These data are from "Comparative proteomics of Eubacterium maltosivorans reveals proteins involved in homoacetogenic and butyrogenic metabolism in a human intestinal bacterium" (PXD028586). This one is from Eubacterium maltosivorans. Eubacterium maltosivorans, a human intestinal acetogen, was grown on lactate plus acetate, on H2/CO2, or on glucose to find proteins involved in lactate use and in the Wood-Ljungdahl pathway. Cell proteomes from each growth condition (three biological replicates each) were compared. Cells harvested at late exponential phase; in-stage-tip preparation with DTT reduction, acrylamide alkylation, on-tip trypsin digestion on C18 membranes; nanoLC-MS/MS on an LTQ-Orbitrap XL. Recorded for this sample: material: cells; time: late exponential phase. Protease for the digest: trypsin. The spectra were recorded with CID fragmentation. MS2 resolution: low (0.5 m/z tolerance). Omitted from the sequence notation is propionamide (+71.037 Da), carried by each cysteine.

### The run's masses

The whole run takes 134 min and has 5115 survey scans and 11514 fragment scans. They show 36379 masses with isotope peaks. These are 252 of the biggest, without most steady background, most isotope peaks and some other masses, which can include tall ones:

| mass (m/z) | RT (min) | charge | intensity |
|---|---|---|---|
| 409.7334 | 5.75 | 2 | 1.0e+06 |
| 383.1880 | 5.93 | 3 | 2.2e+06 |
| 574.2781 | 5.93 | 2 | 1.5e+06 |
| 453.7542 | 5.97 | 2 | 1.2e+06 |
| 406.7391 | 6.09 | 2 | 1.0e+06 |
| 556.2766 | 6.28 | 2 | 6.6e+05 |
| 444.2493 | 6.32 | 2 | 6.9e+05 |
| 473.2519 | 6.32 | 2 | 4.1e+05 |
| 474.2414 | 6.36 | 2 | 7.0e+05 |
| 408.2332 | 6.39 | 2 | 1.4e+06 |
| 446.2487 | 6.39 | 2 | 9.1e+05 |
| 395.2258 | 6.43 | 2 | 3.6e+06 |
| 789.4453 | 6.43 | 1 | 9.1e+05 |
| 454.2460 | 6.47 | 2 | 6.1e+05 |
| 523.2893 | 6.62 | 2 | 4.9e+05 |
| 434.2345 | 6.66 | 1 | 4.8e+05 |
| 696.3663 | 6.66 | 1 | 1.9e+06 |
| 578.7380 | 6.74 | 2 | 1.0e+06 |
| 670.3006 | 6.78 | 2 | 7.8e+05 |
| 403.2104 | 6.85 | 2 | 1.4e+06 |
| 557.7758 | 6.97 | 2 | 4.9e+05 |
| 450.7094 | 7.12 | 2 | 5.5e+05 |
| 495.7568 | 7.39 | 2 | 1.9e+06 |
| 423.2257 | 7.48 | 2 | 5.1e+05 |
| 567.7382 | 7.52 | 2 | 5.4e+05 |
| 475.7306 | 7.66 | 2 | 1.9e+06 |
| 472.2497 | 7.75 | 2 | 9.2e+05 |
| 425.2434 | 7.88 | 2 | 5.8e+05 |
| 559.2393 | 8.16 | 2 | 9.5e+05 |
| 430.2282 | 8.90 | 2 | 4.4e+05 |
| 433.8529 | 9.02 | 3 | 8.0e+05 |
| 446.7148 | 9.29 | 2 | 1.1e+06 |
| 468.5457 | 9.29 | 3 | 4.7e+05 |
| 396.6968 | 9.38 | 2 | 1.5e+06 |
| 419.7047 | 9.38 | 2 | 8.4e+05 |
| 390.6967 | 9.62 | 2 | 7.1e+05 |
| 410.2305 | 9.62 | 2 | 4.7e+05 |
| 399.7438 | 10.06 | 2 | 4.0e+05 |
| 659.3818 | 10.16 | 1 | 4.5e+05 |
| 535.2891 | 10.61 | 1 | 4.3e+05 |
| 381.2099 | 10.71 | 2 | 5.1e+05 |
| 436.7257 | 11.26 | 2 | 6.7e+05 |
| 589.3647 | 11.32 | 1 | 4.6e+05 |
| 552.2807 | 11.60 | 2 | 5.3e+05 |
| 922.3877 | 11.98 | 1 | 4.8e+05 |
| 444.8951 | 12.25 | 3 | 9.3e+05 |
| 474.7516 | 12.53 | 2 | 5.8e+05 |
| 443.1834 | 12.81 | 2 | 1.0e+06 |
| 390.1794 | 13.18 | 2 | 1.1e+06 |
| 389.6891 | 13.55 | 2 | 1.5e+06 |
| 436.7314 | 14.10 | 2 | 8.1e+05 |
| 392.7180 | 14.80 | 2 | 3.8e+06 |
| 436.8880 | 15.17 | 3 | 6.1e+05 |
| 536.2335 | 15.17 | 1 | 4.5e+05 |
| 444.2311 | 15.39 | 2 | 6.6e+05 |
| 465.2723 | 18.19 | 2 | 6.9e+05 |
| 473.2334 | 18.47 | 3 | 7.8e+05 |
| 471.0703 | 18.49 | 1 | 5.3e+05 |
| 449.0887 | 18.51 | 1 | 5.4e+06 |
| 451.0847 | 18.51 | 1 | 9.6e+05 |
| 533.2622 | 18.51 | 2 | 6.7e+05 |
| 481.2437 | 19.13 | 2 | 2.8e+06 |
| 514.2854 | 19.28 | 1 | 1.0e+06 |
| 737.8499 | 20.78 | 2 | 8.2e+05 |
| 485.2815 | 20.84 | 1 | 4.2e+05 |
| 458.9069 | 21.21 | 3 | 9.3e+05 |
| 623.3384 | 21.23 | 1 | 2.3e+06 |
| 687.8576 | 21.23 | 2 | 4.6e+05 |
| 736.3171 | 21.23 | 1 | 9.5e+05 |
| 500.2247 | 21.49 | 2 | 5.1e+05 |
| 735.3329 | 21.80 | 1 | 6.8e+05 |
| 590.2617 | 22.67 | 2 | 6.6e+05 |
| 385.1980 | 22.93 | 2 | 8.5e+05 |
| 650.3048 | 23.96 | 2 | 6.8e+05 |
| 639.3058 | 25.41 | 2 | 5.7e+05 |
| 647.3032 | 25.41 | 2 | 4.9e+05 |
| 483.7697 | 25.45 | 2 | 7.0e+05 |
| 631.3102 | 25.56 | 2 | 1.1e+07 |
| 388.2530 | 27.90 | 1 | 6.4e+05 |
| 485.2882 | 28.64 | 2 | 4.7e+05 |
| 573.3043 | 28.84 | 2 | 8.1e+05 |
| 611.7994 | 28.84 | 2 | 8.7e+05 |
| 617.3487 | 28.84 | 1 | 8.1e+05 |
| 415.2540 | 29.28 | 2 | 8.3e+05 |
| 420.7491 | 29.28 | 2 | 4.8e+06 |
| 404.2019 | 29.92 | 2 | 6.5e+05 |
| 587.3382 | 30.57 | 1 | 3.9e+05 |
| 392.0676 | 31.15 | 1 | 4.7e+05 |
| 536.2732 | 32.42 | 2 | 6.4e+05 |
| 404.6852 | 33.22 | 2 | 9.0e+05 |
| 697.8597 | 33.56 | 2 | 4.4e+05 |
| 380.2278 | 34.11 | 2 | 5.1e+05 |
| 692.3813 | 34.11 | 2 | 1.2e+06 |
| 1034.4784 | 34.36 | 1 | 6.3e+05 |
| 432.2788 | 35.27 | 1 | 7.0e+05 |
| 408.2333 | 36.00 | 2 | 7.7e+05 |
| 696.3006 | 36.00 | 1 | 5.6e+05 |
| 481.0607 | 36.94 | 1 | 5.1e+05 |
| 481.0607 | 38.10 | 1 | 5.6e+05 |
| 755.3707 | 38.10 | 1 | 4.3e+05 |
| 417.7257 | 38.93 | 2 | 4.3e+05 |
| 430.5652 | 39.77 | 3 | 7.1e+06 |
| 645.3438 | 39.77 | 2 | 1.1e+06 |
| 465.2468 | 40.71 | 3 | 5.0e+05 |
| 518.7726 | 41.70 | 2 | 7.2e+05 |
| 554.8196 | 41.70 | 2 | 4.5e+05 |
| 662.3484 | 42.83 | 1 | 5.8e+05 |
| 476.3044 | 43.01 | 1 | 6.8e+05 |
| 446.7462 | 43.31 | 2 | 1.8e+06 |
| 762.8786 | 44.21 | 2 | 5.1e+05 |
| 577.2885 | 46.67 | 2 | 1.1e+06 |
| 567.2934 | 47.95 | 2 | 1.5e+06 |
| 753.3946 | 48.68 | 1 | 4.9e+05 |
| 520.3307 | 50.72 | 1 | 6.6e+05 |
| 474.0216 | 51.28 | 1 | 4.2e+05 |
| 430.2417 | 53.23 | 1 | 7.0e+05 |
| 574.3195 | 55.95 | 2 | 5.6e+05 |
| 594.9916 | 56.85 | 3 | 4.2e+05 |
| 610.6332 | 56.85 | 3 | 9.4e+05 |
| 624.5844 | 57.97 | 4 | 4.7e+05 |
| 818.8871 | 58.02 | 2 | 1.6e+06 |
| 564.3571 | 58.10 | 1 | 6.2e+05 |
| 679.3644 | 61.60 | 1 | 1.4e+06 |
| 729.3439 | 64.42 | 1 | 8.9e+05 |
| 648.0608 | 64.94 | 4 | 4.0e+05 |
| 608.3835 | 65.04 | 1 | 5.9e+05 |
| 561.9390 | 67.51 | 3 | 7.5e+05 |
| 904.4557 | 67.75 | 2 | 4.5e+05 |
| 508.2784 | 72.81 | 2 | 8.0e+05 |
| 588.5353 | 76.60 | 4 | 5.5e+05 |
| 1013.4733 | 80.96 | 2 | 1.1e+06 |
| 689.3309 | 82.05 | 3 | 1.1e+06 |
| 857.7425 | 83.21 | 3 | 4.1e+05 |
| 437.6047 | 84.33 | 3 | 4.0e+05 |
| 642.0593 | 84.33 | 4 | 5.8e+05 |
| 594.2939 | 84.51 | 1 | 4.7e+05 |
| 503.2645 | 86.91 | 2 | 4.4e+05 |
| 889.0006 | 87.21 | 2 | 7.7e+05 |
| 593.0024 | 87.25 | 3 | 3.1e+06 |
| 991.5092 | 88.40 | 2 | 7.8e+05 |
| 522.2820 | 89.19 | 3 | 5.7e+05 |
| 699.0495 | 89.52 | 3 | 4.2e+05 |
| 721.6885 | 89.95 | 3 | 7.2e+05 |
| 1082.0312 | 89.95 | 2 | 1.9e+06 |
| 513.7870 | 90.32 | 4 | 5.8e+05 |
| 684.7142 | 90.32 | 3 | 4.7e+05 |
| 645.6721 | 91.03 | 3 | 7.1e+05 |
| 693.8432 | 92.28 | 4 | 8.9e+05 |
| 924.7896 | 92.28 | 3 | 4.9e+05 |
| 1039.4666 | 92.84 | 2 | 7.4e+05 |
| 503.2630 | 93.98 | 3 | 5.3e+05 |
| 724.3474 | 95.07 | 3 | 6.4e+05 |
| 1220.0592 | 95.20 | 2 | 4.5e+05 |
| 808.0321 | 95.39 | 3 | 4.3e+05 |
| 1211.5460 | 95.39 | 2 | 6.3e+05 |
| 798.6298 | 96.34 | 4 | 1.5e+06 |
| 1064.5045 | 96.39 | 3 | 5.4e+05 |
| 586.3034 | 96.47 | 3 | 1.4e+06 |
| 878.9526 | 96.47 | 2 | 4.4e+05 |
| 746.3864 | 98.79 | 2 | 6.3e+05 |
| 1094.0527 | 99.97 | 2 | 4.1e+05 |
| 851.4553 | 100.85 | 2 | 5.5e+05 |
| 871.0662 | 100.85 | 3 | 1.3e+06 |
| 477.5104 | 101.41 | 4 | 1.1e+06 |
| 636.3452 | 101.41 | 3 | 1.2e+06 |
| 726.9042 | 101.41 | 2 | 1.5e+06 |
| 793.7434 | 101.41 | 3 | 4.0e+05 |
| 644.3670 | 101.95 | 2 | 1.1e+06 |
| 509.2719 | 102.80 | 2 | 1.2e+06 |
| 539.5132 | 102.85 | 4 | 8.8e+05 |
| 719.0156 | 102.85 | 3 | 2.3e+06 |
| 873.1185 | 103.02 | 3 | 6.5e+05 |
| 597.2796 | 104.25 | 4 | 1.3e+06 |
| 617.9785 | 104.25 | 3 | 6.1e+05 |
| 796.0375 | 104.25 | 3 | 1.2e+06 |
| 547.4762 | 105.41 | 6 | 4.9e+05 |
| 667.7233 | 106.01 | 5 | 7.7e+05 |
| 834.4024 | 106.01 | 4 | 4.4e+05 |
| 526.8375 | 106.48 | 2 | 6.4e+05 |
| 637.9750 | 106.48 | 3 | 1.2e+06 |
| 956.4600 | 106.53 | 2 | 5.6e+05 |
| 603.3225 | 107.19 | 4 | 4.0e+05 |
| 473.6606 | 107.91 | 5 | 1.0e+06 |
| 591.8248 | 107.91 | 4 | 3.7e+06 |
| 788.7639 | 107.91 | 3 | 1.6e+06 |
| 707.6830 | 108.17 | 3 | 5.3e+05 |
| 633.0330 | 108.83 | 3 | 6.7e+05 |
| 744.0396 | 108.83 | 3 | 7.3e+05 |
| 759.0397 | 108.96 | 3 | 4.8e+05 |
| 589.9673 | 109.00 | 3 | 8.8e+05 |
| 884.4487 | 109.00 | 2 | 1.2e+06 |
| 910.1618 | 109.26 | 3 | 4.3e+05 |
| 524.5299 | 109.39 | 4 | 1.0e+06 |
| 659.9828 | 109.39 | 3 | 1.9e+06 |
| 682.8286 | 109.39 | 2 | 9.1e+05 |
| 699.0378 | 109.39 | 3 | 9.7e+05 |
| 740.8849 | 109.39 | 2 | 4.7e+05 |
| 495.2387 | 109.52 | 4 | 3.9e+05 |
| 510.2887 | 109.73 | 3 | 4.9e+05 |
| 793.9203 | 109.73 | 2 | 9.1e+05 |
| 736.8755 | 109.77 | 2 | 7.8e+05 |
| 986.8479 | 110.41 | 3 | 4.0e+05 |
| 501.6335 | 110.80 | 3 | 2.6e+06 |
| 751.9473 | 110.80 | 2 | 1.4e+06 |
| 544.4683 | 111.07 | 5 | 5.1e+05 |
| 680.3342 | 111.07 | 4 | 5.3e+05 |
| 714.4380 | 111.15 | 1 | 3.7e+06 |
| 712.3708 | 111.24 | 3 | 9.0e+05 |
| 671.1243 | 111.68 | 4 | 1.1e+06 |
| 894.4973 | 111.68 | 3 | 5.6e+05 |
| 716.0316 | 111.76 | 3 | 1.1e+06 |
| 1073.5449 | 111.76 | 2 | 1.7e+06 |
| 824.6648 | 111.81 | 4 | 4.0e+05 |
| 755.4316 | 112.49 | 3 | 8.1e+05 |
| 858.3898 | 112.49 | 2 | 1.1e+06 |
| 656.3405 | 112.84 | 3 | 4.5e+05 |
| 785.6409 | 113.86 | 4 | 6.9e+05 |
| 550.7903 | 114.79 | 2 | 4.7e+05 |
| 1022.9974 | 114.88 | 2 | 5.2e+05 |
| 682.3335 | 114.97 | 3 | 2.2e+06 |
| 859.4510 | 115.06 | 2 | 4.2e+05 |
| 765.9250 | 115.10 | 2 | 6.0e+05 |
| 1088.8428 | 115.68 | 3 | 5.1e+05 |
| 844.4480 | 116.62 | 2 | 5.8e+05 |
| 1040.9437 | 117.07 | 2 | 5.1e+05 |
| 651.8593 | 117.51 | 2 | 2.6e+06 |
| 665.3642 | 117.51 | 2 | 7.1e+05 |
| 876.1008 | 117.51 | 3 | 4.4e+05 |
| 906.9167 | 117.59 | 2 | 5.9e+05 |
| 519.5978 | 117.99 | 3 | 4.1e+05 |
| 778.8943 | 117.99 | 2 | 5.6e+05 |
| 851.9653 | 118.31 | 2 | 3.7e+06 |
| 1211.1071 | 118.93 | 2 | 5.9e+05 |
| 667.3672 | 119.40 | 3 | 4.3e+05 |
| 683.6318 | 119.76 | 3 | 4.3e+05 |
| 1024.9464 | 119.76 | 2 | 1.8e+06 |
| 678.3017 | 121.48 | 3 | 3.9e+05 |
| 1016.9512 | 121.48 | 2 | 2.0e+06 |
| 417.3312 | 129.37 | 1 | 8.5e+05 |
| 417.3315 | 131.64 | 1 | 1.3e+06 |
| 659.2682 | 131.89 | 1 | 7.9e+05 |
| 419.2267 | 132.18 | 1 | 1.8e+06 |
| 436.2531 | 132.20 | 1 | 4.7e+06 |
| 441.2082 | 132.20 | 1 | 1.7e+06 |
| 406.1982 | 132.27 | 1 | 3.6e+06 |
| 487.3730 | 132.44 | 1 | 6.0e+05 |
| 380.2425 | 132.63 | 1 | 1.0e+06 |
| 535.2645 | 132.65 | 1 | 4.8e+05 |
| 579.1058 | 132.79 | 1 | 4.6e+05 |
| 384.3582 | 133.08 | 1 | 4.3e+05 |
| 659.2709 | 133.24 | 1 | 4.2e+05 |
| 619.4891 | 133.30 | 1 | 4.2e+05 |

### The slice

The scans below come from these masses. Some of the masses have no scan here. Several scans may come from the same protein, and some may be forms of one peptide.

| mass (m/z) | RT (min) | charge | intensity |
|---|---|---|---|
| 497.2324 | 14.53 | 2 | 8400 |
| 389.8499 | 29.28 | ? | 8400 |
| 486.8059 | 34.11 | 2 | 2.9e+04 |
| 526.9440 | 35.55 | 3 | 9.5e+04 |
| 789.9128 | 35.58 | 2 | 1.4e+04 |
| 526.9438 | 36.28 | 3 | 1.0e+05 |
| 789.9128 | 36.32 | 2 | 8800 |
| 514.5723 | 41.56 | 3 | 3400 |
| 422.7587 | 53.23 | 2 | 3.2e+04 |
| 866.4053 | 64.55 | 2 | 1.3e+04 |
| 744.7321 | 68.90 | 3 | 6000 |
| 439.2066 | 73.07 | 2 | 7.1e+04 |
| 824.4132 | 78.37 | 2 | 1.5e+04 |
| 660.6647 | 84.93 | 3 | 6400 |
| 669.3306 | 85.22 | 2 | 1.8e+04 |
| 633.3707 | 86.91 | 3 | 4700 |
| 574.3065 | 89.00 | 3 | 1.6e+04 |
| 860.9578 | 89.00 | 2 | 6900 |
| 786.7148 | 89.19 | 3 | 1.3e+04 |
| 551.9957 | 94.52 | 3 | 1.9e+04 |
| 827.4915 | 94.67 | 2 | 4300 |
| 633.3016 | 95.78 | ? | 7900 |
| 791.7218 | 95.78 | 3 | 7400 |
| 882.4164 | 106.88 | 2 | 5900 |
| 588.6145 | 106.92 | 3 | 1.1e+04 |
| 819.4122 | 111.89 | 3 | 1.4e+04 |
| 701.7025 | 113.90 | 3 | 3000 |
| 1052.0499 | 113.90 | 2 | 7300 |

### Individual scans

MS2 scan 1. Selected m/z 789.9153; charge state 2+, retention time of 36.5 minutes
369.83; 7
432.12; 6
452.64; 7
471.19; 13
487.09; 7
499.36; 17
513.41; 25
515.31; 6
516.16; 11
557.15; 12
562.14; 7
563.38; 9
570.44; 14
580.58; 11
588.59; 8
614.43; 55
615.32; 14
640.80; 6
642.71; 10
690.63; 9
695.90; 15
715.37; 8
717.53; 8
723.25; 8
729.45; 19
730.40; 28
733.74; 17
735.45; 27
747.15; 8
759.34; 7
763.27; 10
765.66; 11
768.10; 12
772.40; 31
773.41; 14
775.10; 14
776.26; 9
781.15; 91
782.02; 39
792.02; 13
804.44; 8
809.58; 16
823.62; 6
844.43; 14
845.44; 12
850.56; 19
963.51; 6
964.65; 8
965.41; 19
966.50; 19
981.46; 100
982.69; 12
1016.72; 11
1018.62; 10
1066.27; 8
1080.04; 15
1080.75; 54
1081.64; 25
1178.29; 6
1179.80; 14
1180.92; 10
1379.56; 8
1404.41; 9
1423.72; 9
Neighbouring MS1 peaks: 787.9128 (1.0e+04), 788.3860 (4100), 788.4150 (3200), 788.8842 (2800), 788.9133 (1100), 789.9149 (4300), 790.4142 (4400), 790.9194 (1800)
ID: IGQTVVHDDTPQIR, probability 99%
Protein: Large ribosomal subunit protein uL30 (rpmD, A0A4P9CA77)
Matched peaks: 981.46: y8, 781.15: precursor-H2O++, 614.43: y5, 1080.75: y9, 735.45: b7, 513.41: y4, 1081.64: y9 iso1, 965.41: b9, 729.45: y6, 850.56: b8, 733.74: y13++, 499.36: b5, 615.32: y5 iso1, 1179.80: y10, 844.43: y7, 570.44: a6, 580.58: b6-H2O, 1180.92: y10 iso1, 717.53: b7-H2O, 964.65: y8-NH3, 963.51: y8-H2O, 640.80: y11++

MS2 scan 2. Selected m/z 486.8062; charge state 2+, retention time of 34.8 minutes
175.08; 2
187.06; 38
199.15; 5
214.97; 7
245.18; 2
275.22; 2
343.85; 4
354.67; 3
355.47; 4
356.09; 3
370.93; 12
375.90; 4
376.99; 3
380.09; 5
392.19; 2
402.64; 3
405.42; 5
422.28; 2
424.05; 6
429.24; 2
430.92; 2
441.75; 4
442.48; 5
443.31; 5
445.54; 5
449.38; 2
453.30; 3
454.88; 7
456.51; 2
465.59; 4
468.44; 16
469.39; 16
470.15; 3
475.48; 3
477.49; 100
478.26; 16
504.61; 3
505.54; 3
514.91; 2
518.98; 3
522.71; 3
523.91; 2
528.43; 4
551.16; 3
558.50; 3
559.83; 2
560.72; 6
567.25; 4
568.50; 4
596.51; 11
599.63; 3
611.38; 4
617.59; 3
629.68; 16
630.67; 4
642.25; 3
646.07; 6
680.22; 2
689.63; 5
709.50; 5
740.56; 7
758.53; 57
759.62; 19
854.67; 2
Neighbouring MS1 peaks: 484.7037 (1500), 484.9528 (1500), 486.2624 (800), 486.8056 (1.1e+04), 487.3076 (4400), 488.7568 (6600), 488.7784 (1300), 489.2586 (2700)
ID: TIEALGLKK, probability 95%
Protein: Large ribosomal subunit protein uL30 (rpmD, A0A4P9CA77)
Matched peaks: 477.49: precursor-H2O++, 758.53: y7, 187.06: a2, 759.62: y7 iso1, 629.68: y6, 370.93: y7-H2O++, 740.56: y7-H2O, 630.67: y6 iso1, 528.43: b5, 558.50: y5, 275.22: y2

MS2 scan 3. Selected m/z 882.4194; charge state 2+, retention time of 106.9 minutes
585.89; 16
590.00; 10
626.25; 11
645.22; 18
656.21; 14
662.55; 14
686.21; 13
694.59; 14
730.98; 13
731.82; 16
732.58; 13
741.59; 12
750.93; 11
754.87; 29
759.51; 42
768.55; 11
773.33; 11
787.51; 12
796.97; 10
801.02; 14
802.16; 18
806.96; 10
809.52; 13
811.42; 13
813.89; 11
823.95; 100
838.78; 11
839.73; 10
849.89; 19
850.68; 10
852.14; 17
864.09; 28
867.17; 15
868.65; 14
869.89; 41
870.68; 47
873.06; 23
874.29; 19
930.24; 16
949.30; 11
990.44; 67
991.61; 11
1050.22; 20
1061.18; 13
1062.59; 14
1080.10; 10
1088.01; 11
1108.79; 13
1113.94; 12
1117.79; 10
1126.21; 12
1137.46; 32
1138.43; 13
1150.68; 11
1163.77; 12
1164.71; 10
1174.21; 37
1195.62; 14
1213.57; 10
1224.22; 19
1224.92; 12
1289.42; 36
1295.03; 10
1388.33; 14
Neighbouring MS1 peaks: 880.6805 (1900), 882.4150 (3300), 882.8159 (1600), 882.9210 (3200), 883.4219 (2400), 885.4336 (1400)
ID: GMIHKTDFMLDVEEV, probability 99%
Protein: Large ribosomal subunit protein uL30 (rpmD, A0A4P9CA77)
Matched peaks: 823.95: b14++, 759.51: b13++, 1174.21: b10, 1289.42: b11, 731.82: y12++, 930.24: b8, 1388.33: b12, 1061.18: b9, 590.00: y5

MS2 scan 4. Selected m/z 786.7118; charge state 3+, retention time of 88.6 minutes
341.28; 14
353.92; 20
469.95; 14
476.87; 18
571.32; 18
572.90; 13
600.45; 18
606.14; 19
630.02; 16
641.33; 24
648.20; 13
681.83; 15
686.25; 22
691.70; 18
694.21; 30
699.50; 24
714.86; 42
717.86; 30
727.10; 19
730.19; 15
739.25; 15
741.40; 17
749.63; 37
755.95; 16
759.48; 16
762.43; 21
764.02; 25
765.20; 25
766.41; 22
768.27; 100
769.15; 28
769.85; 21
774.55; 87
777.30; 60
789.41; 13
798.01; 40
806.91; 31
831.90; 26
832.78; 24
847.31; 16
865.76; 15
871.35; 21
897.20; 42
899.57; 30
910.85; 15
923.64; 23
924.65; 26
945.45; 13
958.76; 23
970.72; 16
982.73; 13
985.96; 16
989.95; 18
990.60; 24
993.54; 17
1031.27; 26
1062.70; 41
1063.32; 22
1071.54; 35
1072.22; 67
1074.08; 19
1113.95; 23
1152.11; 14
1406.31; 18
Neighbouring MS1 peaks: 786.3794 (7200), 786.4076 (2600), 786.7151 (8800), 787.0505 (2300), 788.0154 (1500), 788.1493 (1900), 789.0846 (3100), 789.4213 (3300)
ID: unassigned

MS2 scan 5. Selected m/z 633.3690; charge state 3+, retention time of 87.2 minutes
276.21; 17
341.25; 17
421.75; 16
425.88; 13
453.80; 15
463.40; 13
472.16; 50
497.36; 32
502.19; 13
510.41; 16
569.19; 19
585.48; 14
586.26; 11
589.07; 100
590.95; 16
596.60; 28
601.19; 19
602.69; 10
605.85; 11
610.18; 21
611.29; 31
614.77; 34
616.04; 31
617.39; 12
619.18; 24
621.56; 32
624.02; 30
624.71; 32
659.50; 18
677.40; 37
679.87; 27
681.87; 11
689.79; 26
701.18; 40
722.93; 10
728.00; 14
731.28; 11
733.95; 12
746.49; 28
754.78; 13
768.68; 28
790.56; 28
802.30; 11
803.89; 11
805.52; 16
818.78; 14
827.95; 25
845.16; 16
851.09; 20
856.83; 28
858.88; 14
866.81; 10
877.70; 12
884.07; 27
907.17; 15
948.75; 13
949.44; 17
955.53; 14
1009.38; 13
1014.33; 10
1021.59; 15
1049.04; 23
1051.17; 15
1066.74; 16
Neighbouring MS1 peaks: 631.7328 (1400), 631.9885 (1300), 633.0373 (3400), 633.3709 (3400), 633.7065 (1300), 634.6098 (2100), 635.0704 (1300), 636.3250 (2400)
ID: SGEDLLIKVPVGTVVKDK via the M+1 peak, probability 98%
Protein: GTPase Obg (obg, A0A4P9C5X7)
Matched peaks: 472.16: y9++, 856.83: b8, 689.79: y6, 818.78: b16++, 585.48: y16+++ or y11++, 754.78: b15++

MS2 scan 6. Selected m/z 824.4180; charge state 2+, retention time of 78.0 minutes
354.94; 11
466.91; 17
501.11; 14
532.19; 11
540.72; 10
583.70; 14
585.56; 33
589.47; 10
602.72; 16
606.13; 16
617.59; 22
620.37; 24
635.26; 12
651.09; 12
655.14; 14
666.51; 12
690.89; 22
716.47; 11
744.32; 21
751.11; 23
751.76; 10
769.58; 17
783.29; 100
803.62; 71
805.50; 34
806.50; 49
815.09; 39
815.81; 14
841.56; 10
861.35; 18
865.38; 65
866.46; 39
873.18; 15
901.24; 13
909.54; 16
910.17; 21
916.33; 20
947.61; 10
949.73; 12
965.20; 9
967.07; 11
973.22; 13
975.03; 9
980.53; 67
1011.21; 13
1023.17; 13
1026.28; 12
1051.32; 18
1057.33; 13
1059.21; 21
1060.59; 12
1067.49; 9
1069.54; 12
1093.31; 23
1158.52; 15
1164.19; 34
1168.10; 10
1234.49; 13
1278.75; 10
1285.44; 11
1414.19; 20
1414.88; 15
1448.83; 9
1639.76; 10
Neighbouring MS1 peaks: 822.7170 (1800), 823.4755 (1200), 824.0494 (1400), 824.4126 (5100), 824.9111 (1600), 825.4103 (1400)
ID: AQVANALDPEYLESK, probability 99%
Protein: Phosphomethylpyrimidine synthase (CPZ25_011280, A0A4V1GM33)
Matched peaks: 783.29: b8, 980.53: y8, 865.38: y7, 815.09: precursor-H2O++, 866.46: y7 iso1, 1164.19: y10, 751.11: y6-NH3, 1093.31: y9, 466.91: b5-NH3, 1285.44: b12, 1448.83: y13

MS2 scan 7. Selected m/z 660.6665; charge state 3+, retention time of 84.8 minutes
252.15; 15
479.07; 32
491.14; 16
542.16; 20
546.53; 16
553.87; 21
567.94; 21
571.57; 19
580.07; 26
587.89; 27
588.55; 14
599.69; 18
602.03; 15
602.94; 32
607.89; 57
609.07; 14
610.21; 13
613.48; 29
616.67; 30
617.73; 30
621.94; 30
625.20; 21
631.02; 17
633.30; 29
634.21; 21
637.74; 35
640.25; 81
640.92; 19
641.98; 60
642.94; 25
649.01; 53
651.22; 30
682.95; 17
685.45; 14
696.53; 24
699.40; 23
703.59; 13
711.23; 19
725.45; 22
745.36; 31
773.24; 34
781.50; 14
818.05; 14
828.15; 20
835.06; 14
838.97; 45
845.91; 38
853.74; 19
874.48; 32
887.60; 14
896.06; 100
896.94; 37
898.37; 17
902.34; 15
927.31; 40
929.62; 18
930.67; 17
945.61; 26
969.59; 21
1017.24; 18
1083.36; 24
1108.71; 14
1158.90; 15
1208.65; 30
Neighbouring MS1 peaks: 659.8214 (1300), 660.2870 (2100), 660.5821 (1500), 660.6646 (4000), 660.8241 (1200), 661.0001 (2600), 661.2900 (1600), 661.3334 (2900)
ID: TSDDNLTVMHHLEVLQK, probability 40%; other, probability 60%
Protein: Dihydropteroate synthase (folP, A0A4P9C8Y3), if the peptide is right
Matched peaks: 838.97: y14++, 567.94: y9++, 853.74: b15++, 682.95: b12++, 781.50: y13++

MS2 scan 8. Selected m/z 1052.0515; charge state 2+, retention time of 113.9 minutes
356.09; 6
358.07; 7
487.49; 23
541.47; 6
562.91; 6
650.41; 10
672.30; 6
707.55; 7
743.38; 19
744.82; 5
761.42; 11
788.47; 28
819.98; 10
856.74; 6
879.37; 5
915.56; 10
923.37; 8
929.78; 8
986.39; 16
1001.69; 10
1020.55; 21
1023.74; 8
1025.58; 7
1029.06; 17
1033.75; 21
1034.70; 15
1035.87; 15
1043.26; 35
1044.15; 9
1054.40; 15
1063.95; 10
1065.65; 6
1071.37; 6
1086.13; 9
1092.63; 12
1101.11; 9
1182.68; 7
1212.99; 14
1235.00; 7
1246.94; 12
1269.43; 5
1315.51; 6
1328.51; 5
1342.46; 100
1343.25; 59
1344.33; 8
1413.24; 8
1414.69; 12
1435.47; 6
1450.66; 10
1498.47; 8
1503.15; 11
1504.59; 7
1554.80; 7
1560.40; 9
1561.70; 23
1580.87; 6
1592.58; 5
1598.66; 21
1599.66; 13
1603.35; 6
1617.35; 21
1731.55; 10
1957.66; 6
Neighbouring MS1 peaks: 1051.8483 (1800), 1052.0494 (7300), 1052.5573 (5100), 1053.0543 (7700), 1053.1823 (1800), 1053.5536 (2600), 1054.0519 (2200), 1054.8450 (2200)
ID: QTVDVFAPGSSILSTLPNEK, probability 90%
Protein: Peptidase S8/S53 domain-containing protein (CPZ25_008080, A0A4P9C6Z9)
Matched peaks: 1342.46: y13, 1043.26: precursor-H2O++, 788.47: y7, 487.49: y4, 743.38: b7-H2O, 761.42: b7, 915.56: b9, 707.55: y14++, 1315.51: b13, 1071.37: b11-H2O, 672.30: b6-H2O

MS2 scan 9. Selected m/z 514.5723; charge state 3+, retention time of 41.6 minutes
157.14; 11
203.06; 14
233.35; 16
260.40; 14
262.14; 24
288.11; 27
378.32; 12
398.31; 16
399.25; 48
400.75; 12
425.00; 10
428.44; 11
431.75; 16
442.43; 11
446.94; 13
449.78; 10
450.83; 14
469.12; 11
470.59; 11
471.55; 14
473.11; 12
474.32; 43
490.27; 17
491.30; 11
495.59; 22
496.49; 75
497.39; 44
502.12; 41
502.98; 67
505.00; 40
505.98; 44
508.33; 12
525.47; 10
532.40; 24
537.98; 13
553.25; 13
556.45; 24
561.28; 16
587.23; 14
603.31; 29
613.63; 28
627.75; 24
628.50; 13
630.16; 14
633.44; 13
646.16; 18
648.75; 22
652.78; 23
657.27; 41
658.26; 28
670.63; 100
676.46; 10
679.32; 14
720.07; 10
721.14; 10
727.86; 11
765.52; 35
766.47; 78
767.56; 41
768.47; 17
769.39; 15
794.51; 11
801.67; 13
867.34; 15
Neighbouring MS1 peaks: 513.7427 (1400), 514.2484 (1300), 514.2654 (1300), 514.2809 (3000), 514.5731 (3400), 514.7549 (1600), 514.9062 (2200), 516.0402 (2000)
ID: none found

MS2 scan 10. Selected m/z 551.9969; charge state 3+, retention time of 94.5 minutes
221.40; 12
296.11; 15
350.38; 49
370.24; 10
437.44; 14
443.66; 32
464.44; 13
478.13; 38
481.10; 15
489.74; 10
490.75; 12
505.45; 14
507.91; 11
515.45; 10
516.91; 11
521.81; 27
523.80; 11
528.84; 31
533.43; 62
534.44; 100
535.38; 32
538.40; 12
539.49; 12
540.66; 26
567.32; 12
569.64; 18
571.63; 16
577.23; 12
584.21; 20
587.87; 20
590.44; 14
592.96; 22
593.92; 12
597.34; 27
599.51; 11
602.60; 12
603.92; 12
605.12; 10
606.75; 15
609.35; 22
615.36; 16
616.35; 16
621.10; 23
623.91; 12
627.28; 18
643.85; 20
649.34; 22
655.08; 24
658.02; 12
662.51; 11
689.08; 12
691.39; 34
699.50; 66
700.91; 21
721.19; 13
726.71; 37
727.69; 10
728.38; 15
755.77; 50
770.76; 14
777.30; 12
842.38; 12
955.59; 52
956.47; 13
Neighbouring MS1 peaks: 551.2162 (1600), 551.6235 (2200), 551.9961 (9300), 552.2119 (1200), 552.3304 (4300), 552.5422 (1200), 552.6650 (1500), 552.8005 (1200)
ID: SGEDLLIKVPVGTVVK, probability 99%
Protein: GTPase Obg (obg, A0A4P9C5X7)
Matched peaks: 699.50: y7, 955.59: b9, 755.77: y14++, 350.38: y7++, 478.13: b9++, 691.39: y13++, 597.34: b6-H2O, 615.36: b6, 728.38: b7, 956.47: b9 iso1, 577.23: y11++

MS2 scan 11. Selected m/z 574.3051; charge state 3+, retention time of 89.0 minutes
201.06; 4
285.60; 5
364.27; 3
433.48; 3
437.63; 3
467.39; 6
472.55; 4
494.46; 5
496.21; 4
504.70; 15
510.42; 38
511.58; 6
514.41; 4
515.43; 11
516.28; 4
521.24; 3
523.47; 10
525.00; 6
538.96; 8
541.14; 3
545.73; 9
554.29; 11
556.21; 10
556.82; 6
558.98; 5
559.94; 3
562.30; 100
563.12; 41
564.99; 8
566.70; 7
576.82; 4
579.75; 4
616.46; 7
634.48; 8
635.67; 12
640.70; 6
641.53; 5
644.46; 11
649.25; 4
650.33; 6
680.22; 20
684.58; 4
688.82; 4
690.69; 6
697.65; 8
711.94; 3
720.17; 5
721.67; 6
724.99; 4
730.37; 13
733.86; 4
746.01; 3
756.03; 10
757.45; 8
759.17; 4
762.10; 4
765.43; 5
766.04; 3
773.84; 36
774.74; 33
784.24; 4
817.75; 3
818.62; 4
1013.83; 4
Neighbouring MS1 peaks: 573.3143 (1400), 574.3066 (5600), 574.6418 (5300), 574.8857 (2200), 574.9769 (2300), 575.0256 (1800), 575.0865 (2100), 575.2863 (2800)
ID: SSSTAELVFNDVKVPK, probability 99%
Protein: Acyl-CoA dehydrogenase (CPZ25_000965, A0A4V1GLI8)
Matched peaks: 773.84: y14++, 680.22: y12++, 730.37: y13++ or b14-H2O++, 635.67: y11-H2O++ or y11-NH3++, 644.46: y11++, 523.47: y9++, 545.73: y15+++, 757.45: b8-H2O

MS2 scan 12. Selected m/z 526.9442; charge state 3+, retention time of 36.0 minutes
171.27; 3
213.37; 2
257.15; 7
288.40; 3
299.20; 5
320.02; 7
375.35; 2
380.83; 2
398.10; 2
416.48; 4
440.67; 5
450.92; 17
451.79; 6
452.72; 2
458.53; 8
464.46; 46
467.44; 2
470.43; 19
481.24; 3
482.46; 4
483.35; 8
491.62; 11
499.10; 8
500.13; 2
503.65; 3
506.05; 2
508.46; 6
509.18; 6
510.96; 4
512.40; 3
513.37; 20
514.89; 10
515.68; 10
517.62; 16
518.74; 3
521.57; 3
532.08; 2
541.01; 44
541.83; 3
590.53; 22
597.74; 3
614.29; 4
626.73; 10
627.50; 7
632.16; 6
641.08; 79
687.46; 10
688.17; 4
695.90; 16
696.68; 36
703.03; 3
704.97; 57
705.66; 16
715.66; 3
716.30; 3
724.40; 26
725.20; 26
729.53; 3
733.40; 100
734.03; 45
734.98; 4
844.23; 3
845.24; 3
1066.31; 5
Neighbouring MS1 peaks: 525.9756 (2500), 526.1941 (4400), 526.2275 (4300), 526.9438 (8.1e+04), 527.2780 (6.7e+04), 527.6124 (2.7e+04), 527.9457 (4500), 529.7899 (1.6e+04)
The same neutral mass as scan 1, in a different charge state and at about the same time. The peaks in common include scan 1's y4, y5, y6, y11++ and y13++.
ID: IGQTVVHDDTPQIR, probability 99%
Protein: Large ribosomal subunit protein uL30 (rpmD, A0A4P9CA77)
Matched peaks: 733.40: y13++, 641.08: y11++, 704.97: y12++, 541.01: y9++, 724.40: y13-H2O++, 590.53: y10++, 513.37: y4, 470.43: y12+++, 695.90: y12-H2O++, 491.62: y8++, 483.35: b9++, 299.20: b3, 614.29: y5, 171.27: b2, 703.03: b13++, 481.24: b5-H2O, 729.53: y6

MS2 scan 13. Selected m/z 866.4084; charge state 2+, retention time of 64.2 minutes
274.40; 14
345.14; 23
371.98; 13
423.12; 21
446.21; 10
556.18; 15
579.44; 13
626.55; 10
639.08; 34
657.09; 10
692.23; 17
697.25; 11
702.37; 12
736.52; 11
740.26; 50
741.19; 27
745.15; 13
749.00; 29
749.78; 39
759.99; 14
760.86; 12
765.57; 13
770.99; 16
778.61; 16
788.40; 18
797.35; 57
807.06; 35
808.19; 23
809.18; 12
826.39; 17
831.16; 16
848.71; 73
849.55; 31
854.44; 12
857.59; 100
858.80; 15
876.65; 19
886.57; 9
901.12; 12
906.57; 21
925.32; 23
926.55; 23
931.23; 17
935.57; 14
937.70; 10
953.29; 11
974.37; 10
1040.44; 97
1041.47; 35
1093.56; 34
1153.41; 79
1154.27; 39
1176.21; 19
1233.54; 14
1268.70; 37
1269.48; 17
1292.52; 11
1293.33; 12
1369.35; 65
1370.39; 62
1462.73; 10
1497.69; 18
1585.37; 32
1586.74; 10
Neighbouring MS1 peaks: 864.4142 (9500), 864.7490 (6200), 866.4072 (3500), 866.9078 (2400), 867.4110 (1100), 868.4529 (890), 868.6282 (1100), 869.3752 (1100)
ID: YAQTDLDQGTTDYLK, probability 99%
Protein: Acetolactate synthase (ilvB, A0A4P9C821)
Matched peaks: 857.59: precursor-H2O++, 1040.44: y9, 1153.41: y10, 1369.35: y12, 1370.39: y12 iso1, 797.35: y7, 740.26: y6, 1154.27: y10 iso1, 749.78: y13++, 1268.70: y11, 1041.47: y9 iso1, 807.06: b7, 1093.56: b10, 639.08: y5, 1585.37: b14, 741.19: y6 iso1, 808.19: b7 iso1, 345.14: b3-H2O, 925.32: y8, 423.12: y3, 1497.69: y13, 692.23: b6, 1292.52: b12-NH3, 974.37: b9-H2O, 446.21: b4-H2O

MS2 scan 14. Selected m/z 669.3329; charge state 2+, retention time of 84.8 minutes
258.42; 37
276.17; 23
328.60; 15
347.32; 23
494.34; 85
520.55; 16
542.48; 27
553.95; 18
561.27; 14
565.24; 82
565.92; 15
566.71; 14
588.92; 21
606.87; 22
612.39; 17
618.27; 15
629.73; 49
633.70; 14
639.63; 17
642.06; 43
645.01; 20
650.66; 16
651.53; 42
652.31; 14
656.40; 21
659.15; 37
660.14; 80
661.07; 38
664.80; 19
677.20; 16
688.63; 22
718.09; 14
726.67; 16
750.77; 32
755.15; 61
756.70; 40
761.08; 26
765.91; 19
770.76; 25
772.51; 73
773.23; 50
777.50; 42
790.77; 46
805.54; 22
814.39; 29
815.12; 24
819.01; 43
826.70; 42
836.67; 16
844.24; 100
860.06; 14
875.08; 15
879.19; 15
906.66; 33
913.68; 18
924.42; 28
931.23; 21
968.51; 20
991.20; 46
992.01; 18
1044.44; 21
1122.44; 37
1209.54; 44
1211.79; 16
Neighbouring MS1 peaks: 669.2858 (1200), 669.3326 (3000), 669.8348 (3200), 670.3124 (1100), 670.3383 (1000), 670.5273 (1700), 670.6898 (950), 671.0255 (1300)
ID: SGASEELVAFAEK, probability 99%
Protein: Acetolactate synthase (ilvB, A0A4P9C821)
Matched peaks: 844.24: b9, 494.34: y4, 565.24: y5, 660.14: precursor-H2O++, 773.23: b8, 991.20: b10, 777.50: y7, 1122.44: y10, 906.66: y8, 347.32: y3, 276.17: y2, 1044.44: b11-H2O, 992.01: b10 iso1, 561.27: b6

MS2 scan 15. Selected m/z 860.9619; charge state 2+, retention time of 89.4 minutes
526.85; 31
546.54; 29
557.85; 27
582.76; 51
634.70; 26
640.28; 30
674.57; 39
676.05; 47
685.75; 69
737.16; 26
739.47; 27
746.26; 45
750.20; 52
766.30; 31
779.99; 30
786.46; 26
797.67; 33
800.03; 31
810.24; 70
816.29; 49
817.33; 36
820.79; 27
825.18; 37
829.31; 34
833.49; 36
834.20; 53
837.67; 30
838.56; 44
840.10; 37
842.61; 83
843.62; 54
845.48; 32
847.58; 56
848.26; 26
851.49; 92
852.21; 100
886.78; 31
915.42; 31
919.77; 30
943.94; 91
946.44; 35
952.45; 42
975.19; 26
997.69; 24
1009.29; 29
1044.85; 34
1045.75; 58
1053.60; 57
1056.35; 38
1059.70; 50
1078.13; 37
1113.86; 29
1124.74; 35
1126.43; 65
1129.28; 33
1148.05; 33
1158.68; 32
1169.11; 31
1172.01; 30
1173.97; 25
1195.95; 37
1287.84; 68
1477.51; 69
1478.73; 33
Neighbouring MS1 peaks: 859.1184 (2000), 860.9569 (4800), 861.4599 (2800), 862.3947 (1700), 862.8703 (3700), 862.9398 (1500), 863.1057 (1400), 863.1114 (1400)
ID: SSSTAELVFNDVKVPK, probability 90%
Protein: Acyl-CoA dehydrogenase (CPZ25_000965, A0A4V1GLI8)
Matched peaks: 852.21: precursor-H2O++, 685.75: y6, 1287.84: y11, 1045.75: y9, 946.44: y8, 1158.68: y10, 739.47: b14++

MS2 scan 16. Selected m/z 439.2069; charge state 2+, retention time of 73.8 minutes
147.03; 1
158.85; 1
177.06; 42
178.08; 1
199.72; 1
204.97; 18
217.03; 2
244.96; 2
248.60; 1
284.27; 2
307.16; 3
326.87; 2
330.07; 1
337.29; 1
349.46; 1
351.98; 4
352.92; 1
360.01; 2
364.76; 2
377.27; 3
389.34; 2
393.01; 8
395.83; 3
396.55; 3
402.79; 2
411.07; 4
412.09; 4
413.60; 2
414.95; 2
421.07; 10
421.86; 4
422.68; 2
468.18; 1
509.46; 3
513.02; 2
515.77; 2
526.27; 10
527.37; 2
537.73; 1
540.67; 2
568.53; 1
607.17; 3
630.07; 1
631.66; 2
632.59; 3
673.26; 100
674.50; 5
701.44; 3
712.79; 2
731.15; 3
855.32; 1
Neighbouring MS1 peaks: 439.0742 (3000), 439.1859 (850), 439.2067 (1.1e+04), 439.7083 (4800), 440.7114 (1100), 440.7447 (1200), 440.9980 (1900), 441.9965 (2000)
ID: GFFDYTK, probability 98%
Protein: 3-hydroxybutyryl-CoA dehydrogenase (CPZ25_015205, A0A4P9CAI7)
Matched peaks: 673.26: y5, 177.06: a2, 204.97: b2, 526.27: y4, 393.01: y3-H2O, 351.98: b3, 411.07: y3, 731.15: b6, 527.37: y4 iso1, 147.03: y1, 352.92: b3 iso1

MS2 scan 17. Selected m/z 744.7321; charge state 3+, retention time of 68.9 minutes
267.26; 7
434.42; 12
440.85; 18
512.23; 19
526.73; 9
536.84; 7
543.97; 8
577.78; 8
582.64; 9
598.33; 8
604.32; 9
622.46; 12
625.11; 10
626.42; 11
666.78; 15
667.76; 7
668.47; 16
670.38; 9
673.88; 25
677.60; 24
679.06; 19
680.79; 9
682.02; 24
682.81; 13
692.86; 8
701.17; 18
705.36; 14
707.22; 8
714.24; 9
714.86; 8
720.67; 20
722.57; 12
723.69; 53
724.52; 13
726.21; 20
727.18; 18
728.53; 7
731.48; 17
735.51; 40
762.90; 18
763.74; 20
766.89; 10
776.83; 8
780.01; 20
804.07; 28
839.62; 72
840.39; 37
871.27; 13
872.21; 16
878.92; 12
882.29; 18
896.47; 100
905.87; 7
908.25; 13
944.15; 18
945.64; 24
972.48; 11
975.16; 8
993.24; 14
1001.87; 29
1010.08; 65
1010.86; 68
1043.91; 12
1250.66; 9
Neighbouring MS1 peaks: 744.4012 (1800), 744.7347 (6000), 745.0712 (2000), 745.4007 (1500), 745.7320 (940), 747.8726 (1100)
ID: LVEVIAGYHTSQ[Deamidated]ETVDTIKK, probability 75%; LVEVIAGYHTSQETVDTIKK via the M+1 peak, probability 10%; other, probability 15%
Protein: 3-hydroxybutyryl-CoA dehydrogenase (CPZ25_015205, A0A4P9CAI7)
Matched peaks for the first candidate: 896.47: y16++, 839.62: y15++, 1010.86: y18++, 804.07: y7 or y14++, 673.88: y18+++, 945.64: y17++, 682.02: b7, 440.85: b4, 872.21: b16++, 625.11: b6, 714.86: b13++

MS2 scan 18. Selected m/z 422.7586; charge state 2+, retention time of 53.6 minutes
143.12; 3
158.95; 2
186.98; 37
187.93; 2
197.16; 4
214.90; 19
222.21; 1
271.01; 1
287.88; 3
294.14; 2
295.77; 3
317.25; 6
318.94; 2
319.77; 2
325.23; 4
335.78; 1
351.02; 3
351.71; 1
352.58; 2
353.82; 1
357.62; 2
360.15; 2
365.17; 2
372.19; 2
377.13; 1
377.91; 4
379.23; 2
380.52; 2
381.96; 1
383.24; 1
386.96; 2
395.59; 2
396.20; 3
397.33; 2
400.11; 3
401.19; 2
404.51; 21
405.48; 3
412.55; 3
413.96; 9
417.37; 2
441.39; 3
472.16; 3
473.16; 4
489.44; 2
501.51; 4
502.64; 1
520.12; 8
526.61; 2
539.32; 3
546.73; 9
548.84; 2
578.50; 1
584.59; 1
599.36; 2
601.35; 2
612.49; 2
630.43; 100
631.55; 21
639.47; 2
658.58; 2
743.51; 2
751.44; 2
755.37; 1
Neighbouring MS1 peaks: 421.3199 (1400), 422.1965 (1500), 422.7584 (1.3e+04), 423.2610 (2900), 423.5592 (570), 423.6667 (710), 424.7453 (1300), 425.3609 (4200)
ID: TIEALGLK, probability 90%
Protein: Large ribosomal subunit protein uL30 (rpmD, A0A4P9CA77)
Matched peaks: 630.43: y6, 186.98: a2, 631.55: y6 iso1, 214.90: b2, 413.96: precursor-H2O++, 317.25: y3, 197.16: b2-H2O, 501.51: y5, 502.64: y5 iso1

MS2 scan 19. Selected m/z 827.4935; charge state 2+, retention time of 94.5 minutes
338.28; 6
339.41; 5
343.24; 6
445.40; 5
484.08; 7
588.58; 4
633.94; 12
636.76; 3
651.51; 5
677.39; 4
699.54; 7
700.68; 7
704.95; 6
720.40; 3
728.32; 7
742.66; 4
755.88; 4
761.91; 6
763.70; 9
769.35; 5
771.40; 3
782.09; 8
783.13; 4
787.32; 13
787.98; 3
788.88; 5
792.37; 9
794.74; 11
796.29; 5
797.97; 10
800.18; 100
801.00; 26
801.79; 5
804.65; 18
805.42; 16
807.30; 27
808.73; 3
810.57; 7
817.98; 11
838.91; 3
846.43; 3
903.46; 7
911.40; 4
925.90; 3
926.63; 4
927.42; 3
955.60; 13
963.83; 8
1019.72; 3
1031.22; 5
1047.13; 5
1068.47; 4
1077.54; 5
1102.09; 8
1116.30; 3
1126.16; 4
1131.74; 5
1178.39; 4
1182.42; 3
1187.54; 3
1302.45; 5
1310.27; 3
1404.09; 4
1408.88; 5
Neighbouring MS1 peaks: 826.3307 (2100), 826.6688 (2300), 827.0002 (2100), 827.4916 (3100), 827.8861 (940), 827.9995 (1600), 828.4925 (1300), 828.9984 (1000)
Same neutral mass as scan 10, in a different charge state and at about the same time. Recurring here: scan 10's b7, b9 and y7.
ID: SGEDLLIKVPVGTVVK, probability 90%
Protein: GTPase Obg (obg, A0A4P9C5X7)
Matched peaks: 955.60: b9, 699.54: y7, 728.32: b7, 1408.88: b14, 926.63: y9

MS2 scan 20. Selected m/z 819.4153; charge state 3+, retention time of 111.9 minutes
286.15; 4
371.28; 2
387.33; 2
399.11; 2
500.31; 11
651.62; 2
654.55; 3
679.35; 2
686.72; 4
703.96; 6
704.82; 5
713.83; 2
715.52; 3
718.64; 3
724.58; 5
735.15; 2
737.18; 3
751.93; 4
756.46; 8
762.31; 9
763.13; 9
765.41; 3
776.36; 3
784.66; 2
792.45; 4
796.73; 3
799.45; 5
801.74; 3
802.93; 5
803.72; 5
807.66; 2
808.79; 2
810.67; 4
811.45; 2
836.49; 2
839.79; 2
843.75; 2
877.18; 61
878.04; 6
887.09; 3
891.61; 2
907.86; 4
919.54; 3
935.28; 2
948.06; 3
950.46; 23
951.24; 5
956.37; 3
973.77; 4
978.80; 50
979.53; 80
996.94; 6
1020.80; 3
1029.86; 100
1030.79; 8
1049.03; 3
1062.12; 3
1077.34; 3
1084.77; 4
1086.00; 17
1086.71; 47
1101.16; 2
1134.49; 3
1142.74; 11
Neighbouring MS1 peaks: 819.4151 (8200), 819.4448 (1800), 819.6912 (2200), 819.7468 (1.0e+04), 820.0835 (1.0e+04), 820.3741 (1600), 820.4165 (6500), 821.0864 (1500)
ID: TAIITGFPGETEEDHEGLLASLR, probability 90%
Protein: Ribosomal protein uS12 methylthiotransferase RimO (rimO, A0A4V1GLM5)
Matched peaks: 1029.86: y19++, 877.18: y16++, 978.80: y18++, 950.46: y17++, 1086.00: y20++, 1142.74: y21++, 500.31: b5, 762.31: y21+++, 286.15: b3, 399.11: b4

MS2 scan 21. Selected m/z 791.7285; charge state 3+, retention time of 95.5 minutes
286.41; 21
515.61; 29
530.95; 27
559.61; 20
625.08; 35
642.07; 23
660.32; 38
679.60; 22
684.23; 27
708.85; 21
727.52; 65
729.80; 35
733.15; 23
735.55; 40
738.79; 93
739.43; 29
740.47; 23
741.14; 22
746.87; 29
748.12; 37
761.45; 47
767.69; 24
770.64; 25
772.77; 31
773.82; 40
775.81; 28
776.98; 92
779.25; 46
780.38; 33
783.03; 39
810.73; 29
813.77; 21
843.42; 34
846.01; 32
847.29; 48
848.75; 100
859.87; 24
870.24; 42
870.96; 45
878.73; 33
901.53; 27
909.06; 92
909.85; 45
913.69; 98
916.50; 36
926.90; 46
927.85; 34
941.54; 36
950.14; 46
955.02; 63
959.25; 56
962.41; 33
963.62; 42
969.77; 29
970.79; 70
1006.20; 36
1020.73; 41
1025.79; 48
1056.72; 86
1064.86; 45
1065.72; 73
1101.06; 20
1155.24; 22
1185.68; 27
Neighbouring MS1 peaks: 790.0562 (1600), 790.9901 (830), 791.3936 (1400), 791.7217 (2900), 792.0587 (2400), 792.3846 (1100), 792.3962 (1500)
ID: unassigned

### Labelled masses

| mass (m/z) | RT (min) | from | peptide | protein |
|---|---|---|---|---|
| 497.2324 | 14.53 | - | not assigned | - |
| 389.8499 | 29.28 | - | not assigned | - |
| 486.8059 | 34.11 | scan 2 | TIEALGLKK | rpmD |
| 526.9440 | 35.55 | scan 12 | IGQTVVHDDTPQIR | rpmD |
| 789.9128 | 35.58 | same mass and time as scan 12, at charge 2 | IGQTVVHDDTPQIR | rpmD |
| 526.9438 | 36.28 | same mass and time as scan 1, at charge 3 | IGQTVVHDDTPQIR | rpmD |
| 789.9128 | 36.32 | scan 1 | IGQTVVHDDTPQIR | rpmD |
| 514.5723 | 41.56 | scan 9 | not assigned | - |
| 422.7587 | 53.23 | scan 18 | TIEALGLK | rpmD |
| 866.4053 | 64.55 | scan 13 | YAQTDLDQGTTDYLK | ilvB |
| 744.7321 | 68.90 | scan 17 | LVEVIAGYHTSQ[Deamidated]ETVDTIKK (uncertain) | 3-hydroxybutyryl-CoA dehydrogenase (A0A4P9CAI7) |
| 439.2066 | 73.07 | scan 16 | GFFDYTK | 3-hydroxybutyryl-CoA dehydrogenase (A0A4P9CAI7) |
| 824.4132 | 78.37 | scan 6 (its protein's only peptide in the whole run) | AQVANALDPEYLESK | Phosphomethylpyrimidine synthase (A0A4V1GM33) (rests on one peptide) |
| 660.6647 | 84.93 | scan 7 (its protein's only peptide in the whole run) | TSDDNLTVMHHLEVLQK (only a guess) | folP, if the peptide is right (rests on one peptide) |
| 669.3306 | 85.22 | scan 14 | SGASEELVAFAEK | ilvB |
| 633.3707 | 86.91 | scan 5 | SGEDLLIKVPVGTVVKDK via the M+1 peak | obg |
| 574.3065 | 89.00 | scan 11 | SSSTAELVFNDVKVPK | Acyl-CoA dehydrogenase (A0A4V1GLI8) |
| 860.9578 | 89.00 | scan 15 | SSSTAELVFNDVKVPK | Acyl-CoA dehydrogenase (A0A4V1GLI8) |
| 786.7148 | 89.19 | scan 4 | not assigned | - |
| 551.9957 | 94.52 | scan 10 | SGEDLLIKVPVGTVVK | obg |
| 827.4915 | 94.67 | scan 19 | SGEDLLIKVPVGTVVK | obg |
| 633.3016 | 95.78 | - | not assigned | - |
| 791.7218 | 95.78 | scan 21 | not assigned | - |
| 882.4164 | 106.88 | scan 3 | GMIHKTDFMLDVEEV | rpmD |
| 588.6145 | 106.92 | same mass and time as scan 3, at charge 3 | GMIHKTDFMLDVEEV | rpmD |
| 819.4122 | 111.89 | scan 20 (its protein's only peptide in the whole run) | TAIITGFPGETEEDHEGLLASLR | rimO (rests on one peptide) |
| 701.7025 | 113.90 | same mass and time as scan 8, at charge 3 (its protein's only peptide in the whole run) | QTVDVFAPGSSILSTLPNEK | Peptidase S8/S53 domain-containing protein (A0A4P9C6Z9) (rests on one peptide) |
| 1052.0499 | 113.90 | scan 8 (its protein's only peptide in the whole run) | QTVDVFAPGSSILSTLPNEK | Peptidase S8/S53 domain-containing protein (A0A4P9C6Z9) (rests on one peptide) |

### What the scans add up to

- Scans 1, 2, 3, 12 and 18: 4 peptides of Large ribosomal subunit protein uL30 (rpmD, A0A4P9CA77). These scans cover residues 23-60 of its 60 residues.
- Scans 5, 10 and 19: 2 peptides of GTPase Obg (obg, A0A4P9C5X7). These scans cover residues 81-98 of its 426 residues.
- Scans 13 and 14: 2 peptides of Acetolactate synthase (ilvB, A0A4P9C821). These scans cover residues 221-233 and 481-495 of its 555 residues.
- Scans 16 and 17: 2 peptides of 3-hydroxybutyryl-CoA dehydrogenase (CPZ25_015205, A0A4P9CAI7). These scans cover residues 145-164 and 273-279 of its 279 residues.